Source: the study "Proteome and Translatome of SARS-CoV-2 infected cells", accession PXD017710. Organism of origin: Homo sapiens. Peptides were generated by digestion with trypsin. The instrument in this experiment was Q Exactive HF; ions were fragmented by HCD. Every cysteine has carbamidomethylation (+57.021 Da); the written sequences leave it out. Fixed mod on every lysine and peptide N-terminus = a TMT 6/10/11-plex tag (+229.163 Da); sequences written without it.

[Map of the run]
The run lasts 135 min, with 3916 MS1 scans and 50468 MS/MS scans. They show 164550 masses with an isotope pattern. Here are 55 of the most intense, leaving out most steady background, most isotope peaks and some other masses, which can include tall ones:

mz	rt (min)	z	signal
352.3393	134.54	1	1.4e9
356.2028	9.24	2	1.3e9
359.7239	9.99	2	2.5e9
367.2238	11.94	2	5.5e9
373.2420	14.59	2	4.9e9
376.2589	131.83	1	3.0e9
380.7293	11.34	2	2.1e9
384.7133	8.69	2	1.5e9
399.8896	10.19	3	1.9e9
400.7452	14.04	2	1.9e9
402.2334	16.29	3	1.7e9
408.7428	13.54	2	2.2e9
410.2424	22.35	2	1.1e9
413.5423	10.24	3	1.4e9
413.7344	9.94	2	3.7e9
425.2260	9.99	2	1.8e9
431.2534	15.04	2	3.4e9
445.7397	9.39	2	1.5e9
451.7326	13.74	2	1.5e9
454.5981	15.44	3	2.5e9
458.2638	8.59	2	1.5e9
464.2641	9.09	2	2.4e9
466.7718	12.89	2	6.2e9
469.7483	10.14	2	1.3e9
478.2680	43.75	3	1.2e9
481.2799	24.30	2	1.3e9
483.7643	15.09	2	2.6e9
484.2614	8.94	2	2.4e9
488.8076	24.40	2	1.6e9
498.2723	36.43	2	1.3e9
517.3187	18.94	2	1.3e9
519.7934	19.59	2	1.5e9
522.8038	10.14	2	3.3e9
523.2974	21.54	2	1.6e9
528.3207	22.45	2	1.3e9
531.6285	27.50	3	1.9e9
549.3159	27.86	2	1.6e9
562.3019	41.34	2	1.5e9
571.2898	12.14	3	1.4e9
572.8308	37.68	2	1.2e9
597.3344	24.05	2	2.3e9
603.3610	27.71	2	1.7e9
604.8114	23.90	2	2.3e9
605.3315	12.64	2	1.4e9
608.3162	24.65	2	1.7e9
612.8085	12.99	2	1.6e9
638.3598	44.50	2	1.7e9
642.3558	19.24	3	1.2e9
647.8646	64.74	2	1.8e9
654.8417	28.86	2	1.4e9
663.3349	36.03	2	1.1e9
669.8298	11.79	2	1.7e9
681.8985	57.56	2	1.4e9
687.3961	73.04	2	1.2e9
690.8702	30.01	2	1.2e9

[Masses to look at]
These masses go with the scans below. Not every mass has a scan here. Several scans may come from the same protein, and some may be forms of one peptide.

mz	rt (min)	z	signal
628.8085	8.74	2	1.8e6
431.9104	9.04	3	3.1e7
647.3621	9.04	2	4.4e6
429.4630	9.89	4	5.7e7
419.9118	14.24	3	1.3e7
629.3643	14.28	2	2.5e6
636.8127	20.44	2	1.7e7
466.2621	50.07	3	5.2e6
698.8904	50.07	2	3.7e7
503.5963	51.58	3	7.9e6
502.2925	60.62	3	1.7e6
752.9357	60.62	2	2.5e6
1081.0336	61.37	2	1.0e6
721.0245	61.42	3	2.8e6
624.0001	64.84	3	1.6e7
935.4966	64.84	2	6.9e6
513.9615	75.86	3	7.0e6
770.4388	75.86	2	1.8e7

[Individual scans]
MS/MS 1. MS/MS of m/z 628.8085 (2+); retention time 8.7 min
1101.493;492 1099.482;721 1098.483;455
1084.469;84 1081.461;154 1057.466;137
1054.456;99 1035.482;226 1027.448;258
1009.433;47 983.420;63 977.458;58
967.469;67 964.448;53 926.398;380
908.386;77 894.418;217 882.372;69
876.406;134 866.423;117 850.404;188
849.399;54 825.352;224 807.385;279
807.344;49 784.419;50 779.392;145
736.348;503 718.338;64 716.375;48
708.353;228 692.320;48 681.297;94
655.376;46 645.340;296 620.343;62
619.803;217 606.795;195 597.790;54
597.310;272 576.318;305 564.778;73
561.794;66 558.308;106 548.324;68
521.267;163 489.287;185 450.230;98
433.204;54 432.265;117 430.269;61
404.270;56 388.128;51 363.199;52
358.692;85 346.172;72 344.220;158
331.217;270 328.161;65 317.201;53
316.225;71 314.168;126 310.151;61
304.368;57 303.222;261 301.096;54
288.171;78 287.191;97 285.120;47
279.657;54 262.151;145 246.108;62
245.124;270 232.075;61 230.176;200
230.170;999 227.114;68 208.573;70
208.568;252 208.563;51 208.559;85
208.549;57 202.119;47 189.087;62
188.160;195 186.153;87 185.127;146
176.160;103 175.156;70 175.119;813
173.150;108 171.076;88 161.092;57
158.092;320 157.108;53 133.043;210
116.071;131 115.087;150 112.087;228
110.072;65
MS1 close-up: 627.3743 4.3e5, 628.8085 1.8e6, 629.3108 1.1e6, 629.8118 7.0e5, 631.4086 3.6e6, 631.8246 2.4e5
Call: TTGSCASTSR
Posterior probability: 99%
Matched peaks: {"175.119": "y1", "262.151": "y2", "363.199": "y3", "450.230": "y4", "521.267": "y5", "681.297": "y6", "825.352": "y8", "926.398": "y9", "331.217": "b1", "432.265": "b2", "489.287": "b3", "576.318": "b4", "736.348": "b5", "807.385": "b6", "894.418": "b7", "157.108": "y1-18", "158.092": "y1-17", "245.124": "y2-17", "346.172": "y3-17", "433.204": "y4-17", "807.344": "y8-18", "908.386": "y9-18", "558.308": "b4-18", "718.338": "b5-18", "876.406": "b7-18", "977.458": "b8-18", "303.222": "a1", "404.270": "a2", "548.324": "a4", "708.353": "a5", "779.392": "a6", "866.423": "a7", "619.803": "p-18(2+)", "246.108": "TGS internal", "112.087": "imm. R-17", "133.043": "imm. C(cam)", "230.170": "cleaved tag"}

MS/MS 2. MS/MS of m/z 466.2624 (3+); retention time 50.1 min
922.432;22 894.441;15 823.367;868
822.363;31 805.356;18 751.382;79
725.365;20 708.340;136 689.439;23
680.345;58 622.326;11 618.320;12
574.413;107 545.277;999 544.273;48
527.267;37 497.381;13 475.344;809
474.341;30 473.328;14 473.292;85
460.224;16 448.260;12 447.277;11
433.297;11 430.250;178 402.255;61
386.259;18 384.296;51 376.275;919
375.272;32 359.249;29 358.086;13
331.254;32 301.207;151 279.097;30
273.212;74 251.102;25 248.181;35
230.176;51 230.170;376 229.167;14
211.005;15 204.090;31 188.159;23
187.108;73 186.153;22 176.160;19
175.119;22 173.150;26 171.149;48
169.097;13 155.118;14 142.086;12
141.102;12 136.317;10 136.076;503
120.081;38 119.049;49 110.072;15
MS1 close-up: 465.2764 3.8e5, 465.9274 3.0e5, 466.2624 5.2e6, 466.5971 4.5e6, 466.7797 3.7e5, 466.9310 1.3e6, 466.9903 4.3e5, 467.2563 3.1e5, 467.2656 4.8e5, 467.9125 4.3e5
Call: AEDYDVVK
Posterior probability: 99%
Matched peaks: {"376.275": "y1", "475.344": "y2", "574.413": "y3", "689.439": "y4", "301.207": "b1", "430.250": "b2", "545.277": "b3", "708.340": "b4", "823.367": "b5", "922.432": "b6", "359.249": "y1-17", "527.267": "b3-18", "805.356": "b5-18", "273.212": "a1", "402.255": "a2", "680.345": "a4", "894.441": "a6", "251.102": "DY-28 internal", "279.097": "DY internal", "136.076": "imm. Y", "230.170": "cleaved tag"}

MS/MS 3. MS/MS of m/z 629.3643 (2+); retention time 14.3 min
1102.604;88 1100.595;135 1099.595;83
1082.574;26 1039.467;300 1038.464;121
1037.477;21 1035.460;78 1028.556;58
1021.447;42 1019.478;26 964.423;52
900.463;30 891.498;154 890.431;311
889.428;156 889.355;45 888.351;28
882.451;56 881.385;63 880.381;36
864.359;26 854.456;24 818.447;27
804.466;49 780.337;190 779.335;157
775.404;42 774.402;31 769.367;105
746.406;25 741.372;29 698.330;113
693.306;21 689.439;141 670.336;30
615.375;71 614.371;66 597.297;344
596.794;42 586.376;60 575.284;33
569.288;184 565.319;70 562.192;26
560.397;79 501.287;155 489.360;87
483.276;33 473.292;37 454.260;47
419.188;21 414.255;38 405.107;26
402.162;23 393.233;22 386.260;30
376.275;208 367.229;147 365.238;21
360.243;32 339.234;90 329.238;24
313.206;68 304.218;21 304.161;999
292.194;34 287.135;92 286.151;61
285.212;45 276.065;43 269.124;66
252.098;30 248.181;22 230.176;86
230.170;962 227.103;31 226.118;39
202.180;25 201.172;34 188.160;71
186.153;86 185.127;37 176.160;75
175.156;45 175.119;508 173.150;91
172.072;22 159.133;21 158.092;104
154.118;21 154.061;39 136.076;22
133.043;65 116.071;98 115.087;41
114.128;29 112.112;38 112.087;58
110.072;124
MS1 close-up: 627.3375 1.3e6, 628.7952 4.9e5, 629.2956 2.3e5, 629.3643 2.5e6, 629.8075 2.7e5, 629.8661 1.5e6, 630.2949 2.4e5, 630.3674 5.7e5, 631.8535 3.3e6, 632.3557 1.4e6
Call: HSDEALK
Posterior probability: 99%
Matched peaks: {"376.275": "y1", "489.360": "y2", "560.397": "y3", "689.439": "y4", "804.466": "y5", "891.498": "y6", "367.229": "b1", "454.260": "b2", "569.288": "b3", "698.330": "b4", "769.367": "b5", "882.451": "b6", "339.234": "a1", "670.336": "a4", "741.372": "a5", "854.456": "a6", "110.072": "imm. H", "230.170": "cleaved tag"}

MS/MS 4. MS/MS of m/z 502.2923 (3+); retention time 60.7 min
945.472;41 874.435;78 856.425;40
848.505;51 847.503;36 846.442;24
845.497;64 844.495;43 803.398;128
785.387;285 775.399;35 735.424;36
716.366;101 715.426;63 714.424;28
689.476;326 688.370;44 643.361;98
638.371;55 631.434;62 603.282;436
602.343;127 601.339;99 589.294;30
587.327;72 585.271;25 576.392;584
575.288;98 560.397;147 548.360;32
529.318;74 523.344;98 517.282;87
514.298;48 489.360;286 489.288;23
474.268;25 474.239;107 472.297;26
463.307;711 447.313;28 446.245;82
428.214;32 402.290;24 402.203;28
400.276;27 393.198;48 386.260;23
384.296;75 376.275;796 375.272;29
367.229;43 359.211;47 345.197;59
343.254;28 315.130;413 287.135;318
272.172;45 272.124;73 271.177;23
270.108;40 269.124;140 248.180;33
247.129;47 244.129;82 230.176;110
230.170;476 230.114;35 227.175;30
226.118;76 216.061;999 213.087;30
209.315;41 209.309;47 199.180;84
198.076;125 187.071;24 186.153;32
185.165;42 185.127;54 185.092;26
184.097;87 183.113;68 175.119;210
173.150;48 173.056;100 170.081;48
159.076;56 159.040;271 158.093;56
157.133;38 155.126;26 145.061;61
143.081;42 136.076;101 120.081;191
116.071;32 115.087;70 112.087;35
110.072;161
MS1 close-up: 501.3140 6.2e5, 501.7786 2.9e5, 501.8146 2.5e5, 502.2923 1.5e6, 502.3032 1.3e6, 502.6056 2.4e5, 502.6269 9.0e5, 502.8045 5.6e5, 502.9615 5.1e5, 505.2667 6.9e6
Call: DEEISAAAIK
Posterior probability: 99%
Matched peaks: {"376.275": "y1", "489.360": "y2", "560.397": "y3", "631.434": "y4", "345.197": "b1", "474.239": "b2", "603.282": "b3", "716.366": "b4", "803.398": "b5", "874.435": "b6", "945.472": "b7", "585.271": "b3-18", "785.387": "b5-18", "856.425": "b6-18", "446.245": "a2", "575.288": "a3", "688.370": "a4", "775.399": "a5", "846.442": "a6", "230.114": "SAA internal", "230.170": "cleaved tag"}

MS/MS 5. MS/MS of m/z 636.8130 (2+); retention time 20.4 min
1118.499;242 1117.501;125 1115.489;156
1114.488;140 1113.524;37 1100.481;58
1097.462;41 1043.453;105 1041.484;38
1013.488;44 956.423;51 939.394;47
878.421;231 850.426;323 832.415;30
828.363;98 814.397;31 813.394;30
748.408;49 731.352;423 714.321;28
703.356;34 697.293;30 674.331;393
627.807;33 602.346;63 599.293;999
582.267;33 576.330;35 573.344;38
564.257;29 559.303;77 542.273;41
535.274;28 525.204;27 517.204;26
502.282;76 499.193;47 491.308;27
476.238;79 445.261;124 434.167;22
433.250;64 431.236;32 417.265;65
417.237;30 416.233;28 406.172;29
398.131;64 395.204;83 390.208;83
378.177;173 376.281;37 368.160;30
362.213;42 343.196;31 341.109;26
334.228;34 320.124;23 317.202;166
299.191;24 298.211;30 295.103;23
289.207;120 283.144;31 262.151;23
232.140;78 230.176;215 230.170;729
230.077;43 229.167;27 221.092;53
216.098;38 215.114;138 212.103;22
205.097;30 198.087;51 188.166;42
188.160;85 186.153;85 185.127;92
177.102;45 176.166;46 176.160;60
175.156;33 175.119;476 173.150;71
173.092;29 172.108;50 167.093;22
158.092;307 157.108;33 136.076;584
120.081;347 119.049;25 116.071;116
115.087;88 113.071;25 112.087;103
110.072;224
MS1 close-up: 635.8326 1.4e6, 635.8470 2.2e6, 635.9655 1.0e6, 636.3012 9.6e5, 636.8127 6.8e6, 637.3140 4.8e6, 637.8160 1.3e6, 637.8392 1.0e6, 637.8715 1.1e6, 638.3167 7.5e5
Call: SQGGDGFYGR
Posterior probability: 99%
Matched peaks: {"175.119": "y1", "232.140": "y2", "395.204": "y3", "542.273": "y4", "599.293": "y5", "714.321": "y6", "828.363": "y8", "956.423": "y9", "317.202": "b1", "445.261": "b2", "502.282": "b3", "559.303": "b4", "674.331": "b5", "731.352": "b6", "878.421": "b7", "1041.484": "b8", "157.108": "y1-18", "158.092": "y1-17", "215.114": "y2-17", "378.177": "y3-17", "582.267": "y5-17", "697.293": "y6-17", "406.172": "y8-17(2+)", "939.394": "y9-17", "289.207": "a1", "417.265": "a2", "703.356": "a6", "850.426": "a7", "1013.488": "a8", "627.807": "p-18(2+)", "177.102": "GF-28 internal", "205.097": "GF internal", "221.092": "YG internal", "230.077": "GGD internal", "320.124": "DGF internal", "368.160": "GFY internal", "112.087": "imm. R-17", "120.081": "imm. F", "136.076": "imm. Y", "230.170": "cleaved tag"}

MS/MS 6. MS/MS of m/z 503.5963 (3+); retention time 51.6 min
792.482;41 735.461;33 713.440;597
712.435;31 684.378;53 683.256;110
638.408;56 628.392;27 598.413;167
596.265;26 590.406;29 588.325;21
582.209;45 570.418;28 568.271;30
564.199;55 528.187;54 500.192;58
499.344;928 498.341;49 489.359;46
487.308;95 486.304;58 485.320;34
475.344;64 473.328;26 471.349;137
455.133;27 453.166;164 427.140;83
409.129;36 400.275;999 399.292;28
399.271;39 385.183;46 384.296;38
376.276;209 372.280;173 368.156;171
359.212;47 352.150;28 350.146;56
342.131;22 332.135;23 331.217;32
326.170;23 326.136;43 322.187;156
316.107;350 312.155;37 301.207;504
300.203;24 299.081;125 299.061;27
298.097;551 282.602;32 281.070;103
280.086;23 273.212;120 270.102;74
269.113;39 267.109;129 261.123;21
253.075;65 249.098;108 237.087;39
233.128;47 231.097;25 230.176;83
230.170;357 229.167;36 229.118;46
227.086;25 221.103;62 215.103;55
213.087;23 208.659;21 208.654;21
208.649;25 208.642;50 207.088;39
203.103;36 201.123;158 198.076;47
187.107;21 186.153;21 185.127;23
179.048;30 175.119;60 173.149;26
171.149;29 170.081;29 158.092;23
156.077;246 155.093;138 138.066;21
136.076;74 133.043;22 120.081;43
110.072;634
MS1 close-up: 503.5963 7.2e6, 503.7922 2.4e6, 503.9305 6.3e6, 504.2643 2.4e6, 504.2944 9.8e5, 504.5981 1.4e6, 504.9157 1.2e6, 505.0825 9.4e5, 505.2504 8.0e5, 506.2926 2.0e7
Call: AVVVDITEHCH
Posterior probability: 99%
Matched peaks: {"156.077": "y1", "316.107": "y2", "453.166": "y3", "227.086": "y3(2+)", "582.209": "y4", "683.256": "y5", "342.131": "y5(2+)", "301.207": "b1", "400.275": "b2", "499.344": "b3", "598.413": "b4", "713.440": "b5", "138.066": "y1-18", "298.097": "y2-18", "564.199": "y4-18", "282.602": "y4-18(2+)", "273.212": "a1", "372.280": "a2", "471.349": "a3", "570.418": "a4", "187.107": "VD-28 internal", "201.123": "DI-28 internal", "203.103": "TE-28 internal", "213.087": "TE-18 internal", "215.103": "VD internal", "229.118": "DI internal", "231.097": "TE internal", "249.098": "EH-18 internal", "267.109": "EH internal", "350.146": "TEH-18 internal", "368.156": "TEH internal", "409.129": "EHC-18 internal", "427.140": "EHC internal", "528.187": "TEHC internal", "110.072": "imm. H", "133.043": "imm. C(cam)", "230.170": "cleaved tag"}

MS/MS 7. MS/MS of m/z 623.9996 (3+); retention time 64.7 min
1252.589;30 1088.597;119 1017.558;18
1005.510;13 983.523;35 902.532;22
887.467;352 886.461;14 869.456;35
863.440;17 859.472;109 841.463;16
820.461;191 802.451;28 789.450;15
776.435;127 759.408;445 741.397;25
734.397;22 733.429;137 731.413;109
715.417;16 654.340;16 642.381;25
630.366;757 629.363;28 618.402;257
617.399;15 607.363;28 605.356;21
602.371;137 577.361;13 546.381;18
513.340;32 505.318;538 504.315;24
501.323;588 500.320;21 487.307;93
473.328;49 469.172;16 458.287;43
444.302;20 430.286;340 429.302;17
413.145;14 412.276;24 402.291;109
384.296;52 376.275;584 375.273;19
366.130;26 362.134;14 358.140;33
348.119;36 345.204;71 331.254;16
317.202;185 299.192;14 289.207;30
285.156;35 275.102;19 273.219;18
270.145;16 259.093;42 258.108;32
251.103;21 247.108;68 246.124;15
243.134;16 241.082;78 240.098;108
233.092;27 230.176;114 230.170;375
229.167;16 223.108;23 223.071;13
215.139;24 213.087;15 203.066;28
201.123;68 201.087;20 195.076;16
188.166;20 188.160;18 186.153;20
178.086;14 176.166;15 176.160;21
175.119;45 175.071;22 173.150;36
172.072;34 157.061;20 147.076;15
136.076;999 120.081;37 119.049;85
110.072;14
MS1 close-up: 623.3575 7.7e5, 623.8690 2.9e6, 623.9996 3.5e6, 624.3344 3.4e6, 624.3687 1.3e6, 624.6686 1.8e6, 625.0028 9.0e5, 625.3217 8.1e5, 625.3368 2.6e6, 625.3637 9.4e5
Call: SIAEEQYSDLEK
Posterior probability: 99%
Matched peaks: {"376.275": "y1", "505.318": "y2", "618.402": "y3", "733.429": "y4", "820.461": "y5", "983.523": "y6", "317.202": "b1", "430.286": "b2", "501.323": "b3", "630.366": "b4", "759.408": "b5", "887.467": "b6", "1252.589": "b9", "487.307": "y2-18", "715.417": "y4-18", "802.451": "y5-18", "412.276": "b2-18", "741.397": "b5-18", "869.456": "b6-18", "289.207": "a1", "402.291": "a2", "473.328": "a3", "602.371": "a4", "731.413": "a5", "859.472": "a6", "175.071": "SD-28 internal", "201.087": "AE internal", "203.066": "SD internal", "215.139": "LE-28 internal", "223.108": "YS-28 internal", "233.092": "YS-18 internal", "240.098": "EQ-18 internal", "241.082": "EE-18 internal", "243.134": "LE internal", "251.103": "YS internal", "258.108": "EQ internal", "259.093": "EE internal", "348.119": "YSD-18 internal", "366.130": "YSD internal", "136.076": "imm. Y", "230.170": "cleaved tag"}

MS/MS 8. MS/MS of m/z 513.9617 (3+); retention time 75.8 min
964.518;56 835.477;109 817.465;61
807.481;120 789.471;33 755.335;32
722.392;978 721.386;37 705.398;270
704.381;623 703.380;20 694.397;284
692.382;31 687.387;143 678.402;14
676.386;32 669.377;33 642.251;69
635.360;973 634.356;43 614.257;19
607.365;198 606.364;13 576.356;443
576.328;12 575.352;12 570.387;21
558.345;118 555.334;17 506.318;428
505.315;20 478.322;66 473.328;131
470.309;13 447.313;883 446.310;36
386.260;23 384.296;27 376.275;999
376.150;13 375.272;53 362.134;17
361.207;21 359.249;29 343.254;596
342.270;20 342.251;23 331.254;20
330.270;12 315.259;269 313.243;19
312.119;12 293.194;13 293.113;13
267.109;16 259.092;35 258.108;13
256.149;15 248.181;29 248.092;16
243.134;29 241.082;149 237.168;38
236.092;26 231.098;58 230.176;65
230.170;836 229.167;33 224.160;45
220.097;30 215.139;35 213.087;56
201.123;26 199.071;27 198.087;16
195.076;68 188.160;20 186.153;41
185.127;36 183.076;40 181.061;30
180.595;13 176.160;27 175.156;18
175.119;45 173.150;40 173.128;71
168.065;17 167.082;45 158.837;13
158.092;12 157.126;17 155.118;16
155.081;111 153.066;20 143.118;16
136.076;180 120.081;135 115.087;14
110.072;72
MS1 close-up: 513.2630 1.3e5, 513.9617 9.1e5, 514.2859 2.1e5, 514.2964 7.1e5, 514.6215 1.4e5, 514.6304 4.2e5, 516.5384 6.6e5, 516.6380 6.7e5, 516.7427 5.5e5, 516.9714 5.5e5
Call: IYESIEEAK
Posterior probability: 99%
Matched peaks: {"376.275": "y1", "447.313": "y2", "224.160": "y2(2+)", "576.356": "y3", "705.398": "y4", "343.254": "b1", "506.318": "b2", "635.360": "b3", "722.392": "b4", "835.477": "b5", "964.518": "b6", "359.249": "y1-17", "558.345": "y3-18", "687.387": "y4-18", "704.381": "b4-18", "817.465": "b5-18", "315.259": "a1", "478.322": "a2", "607.365": "a3", "694.397": "a4", "807.481": "a5", "173.128": "SI-28 internal", "201.123": "SI internal", "215.139": "IE-28 internal", "231.098": "EE-28 internal", "241.082": "EE-18 internal", "243.134": "IE internal", "259.092": "EE internal", "293.113": "YE internal", "136.076": "imm. Y", "230.170": "cleaved tag"}

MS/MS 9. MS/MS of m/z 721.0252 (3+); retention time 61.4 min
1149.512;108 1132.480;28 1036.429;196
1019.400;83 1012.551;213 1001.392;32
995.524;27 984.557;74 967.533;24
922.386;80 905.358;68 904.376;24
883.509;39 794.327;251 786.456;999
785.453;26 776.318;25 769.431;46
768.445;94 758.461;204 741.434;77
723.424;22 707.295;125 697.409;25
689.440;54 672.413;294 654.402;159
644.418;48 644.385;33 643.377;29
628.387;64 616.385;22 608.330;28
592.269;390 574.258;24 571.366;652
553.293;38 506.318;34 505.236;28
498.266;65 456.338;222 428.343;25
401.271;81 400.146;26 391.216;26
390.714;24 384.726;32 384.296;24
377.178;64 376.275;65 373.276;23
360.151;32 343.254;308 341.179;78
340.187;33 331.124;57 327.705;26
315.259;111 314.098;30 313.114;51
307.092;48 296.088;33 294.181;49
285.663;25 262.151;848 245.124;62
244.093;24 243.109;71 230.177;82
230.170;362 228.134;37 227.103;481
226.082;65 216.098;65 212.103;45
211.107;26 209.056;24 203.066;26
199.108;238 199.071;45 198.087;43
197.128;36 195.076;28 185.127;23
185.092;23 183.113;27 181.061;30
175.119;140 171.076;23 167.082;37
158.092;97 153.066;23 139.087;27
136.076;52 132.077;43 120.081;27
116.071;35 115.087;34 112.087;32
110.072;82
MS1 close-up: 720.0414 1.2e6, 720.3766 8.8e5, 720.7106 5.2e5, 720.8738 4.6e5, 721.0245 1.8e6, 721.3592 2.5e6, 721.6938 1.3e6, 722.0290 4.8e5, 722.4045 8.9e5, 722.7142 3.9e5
Call: LLDTNPEINQSDSQDSR
Posterior probability: 99%
Matched peaks: {"175.119": "y1", "262.151": "y2", "377.178": "y3", "505.236": "y4", "592.269": "y5", "707.295": "y6", "794.327": "y7", "922.386": "y8", "1036.429": "y9", "1149.512": "y10", "343.254": "b1", "456.338": "b2", "571.366": "b3", "672.413": "b4", "786.456": "b5", "883.509": "b6", "1012.551": "b7", "158.092": "y1-17", "245.124": "y2-17", "360.151": "y3-17", "574.258": "y5-18", "776.318": "y7-18", "904.376": "y8-18", "905.358": "y8-17", "1019.400": "y9-17", "1132.480": "y10-17", "654.402": "b4-18", "768.445": "b5-18", "769.431": "b5-17", "995.524": "b7-17", "315.259": "a1", "428.343": "a2", "644.418": "a4", "758.461": "a5", "984.557": "a7", "198.087": "TN-18 internal", "199.108": "PE-28 internal", "203.066": "SD internal", "212.103": "NP internal", "216.098": "TN internal", "227.103": "PE internal", "228.134": "IN internal", "243.109": "NQ internal", "244.093": "QD internal", "313.114": "DTN-18 internal", "331.124": "DTN internal", "340.187": "PEI internal", "112.087": "imm. R-17", "230.170": "cleaved tag"}

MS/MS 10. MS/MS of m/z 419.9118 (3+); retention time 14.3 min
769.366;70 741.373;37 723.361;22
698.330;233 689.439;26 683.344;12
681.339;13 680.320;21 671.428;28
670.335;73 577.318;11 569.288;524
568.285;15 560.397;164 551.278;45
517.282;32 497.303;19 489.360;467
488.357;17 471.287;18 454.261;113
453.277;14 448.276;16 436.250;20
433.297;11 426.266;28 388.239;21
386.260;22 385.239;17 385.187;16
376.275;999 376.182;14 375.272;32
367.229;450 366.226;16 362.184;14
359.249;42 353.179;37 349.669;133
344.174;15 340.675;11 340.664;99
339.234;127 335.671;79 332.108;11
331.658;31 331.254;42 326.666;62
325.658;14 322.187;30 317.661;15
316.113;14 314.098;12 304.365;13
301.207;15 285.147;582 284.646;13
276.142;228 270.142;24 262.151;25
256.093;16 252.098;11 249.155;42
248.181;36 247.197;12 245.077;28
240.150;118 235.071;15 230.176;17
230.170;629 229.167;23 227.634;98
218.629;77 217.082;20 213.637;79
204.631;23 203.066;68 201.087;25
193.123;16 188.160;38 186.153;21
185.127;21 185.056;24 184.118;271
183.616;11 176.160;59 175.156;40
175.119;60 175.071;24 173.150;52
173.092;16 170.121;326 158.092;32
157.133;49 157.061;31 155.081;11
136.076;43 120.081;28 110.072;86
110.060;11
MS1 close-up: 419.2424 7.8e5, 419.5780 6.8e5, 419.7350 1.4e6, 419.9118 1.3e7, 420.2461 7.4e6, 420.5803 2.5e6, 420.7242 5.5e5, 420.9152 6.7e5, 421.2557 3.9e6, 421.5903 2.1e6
The same neutral mass as scan 3, at another charge and at about the same time. Shared peaks include that scan's b2, b3, b4, b5, y1, y2, y3 and y4.
Call: HSDEALK
Posterior probability: 99%
Matched peaks: {"376.275": "y1", "489.360": "y2", "560.397": "y3", "689.439": "y4", "367.229": "b1", "184.118": "b1(2+)", "454.261": "b2", "227.634": "b2(2+)", "569.288": "b3", "285.147": "b3(2+)", "698.330": "b4", "349.669": "b4(2+)", "769.366": "b5", "385.187": "b5(2+)", "359.249": "y1-17", "671.428": "y4-18", "436.250": "b2-18", "218.629": "b2-18(2+)", "551.278": "b3-18", "276.142": "b3-18(2+)", "680.320": "b4-18", "340.664": "b4-18(2+)", "376.182": "b5-18(2+)", "339.234": "a1", "426.266": "a2", "670.335": "a4", "741.373": "a5", "157.133": "AL-28 internal", "173.092": "EA-28 internal", "175.071": "SD-28 internal", "185.056": "SD-18 internal", "185.127": "AL internal", "201.087": "EA internal", "203.066": "SD internal", "217.082": "DE-28 internal", "245.077": "DE internal", "314.098": "SDE-18 internal", "316.113": "DEA internal", "332.108": "SDE internal", "110.072": "imm. H", "230.170": "cleaved tag"}

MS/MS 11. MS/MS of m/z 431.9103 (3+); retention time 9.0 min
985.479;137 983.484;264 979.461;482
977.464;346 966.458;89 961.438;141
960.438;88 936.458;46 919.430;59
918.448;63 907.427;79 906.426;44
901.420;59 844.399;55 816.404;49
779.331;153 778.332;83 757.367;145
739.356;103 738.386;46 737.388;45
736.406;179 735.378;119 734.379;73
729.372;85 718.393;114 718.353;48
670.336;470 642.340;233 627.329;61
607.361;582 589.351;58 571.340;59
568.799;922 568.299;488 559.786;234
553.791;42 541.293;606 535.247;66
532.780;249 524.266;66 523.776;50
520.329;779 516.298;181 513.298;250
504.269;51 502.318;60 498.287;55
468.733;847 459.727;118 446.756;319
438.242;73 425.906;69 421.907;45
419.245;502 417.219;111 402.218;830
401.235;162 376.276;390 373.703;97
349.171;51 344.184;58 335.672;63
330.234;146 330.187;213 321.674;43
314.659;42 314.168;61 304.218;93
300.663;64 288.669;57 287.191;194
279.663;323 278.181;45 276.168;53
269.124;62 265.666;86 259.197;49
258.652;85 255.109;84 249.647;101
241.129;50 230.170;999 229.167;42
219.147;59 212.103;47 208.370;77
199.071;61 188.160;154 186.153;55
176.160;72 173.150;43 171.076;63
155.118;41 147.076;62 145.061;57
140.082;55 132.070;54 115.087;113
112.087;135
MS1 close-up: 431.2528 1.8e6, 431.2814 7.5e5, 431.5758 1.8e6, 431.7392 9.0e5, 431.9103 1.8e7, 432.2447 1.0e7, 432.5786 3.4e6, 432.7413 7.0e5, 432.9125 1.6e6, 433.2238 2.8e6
Call: GDRESSGK
Posterior probability: 99%
Matched peaks: {"376.276": "y1", "520.329": "y3", "607.361": "y4", "736.406": "y5", "446.756": "y6(2+)", "504.269": "y7(2+)", "287.191": "b1", "402.218": "b2", "279.663": "b3(2+)", "344.184": "b4(2+)", "918.448": "b7", "459.727": "b7(2+)", "502.318": "y3-18", "589.351": "y4-18", "718.393": "y5-18", "438.242": "y6-17(2+)", "541.293": "b3-17", "670.336": "b4-17", "335.672": "b4-17(2+)", "757.367": "b5-17", "844.399": "b6-17", "901.420": "b7-17", "259.197": "a1", "425.906": "p-18(3+)", "112.087": "imm. R-17", "230.170": "cleaved tag"}

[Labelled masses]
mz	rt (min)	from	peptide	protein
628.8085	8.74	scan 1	TTGSCASTSR	TRIP12
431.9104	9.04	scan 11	GDRESSGK	TMED2
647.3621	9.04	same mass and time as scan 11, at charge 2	GDRESSGK	TMED2
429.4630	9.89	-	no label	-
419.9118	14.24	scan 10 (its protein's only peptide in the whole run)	HSDEALK	TSPAN31 (rests on one peptide)
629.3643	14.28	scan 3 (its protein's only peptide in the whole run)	HSDEALK	TSPAN31 (rests on one peptide)
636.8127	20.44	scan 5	SQGGDGFYGR	ROCK2
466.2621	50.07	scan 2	AEDYDVVK	ROCK2
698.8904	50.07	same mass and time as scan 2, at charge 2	AEDYDVVK	ROCK2
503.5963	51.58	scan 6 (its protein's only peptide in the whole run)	AVVVDITEHCH	SLC31A1 (rests on one peptide)
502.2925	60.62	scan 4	DEEISAAAIK	ROCK2
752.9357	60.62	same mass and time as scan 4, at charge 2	DEEISAAAIK	ROCK2
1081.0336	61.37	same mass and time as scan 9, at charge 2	LLDTNPEINQSDSQDSR	TRIP12
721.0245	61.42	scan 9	LLDTNPEINQSDSQDSR	TRIP12
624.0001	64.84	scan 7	SIAEEQYSDLEK	ROCK2
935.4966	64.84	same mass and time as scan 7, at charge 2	SIAEEQYSDLEK	ROCK2
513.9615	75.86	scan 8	IYESIEEAK	ROCK2
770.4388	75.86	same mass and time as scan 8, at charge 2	IYESIEEAK	ROCK2

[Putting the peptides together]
- Scans 1 and 9: 2 peptides of E3 ubiquitin-protein ligase TRIP12 (TRIP12, Q14669). These scans cover residues 328-337 and 1565-1581 of its 1992 residues.
- Scans 2, 4, 5, 7 and 8: 5 peptides of Rho-associated protein kinase 2 (ROCK2, O75116). These scans cover residues 89-96, 264-273, 721-729, 930-941 and 1008-1017 of its 1388 residues.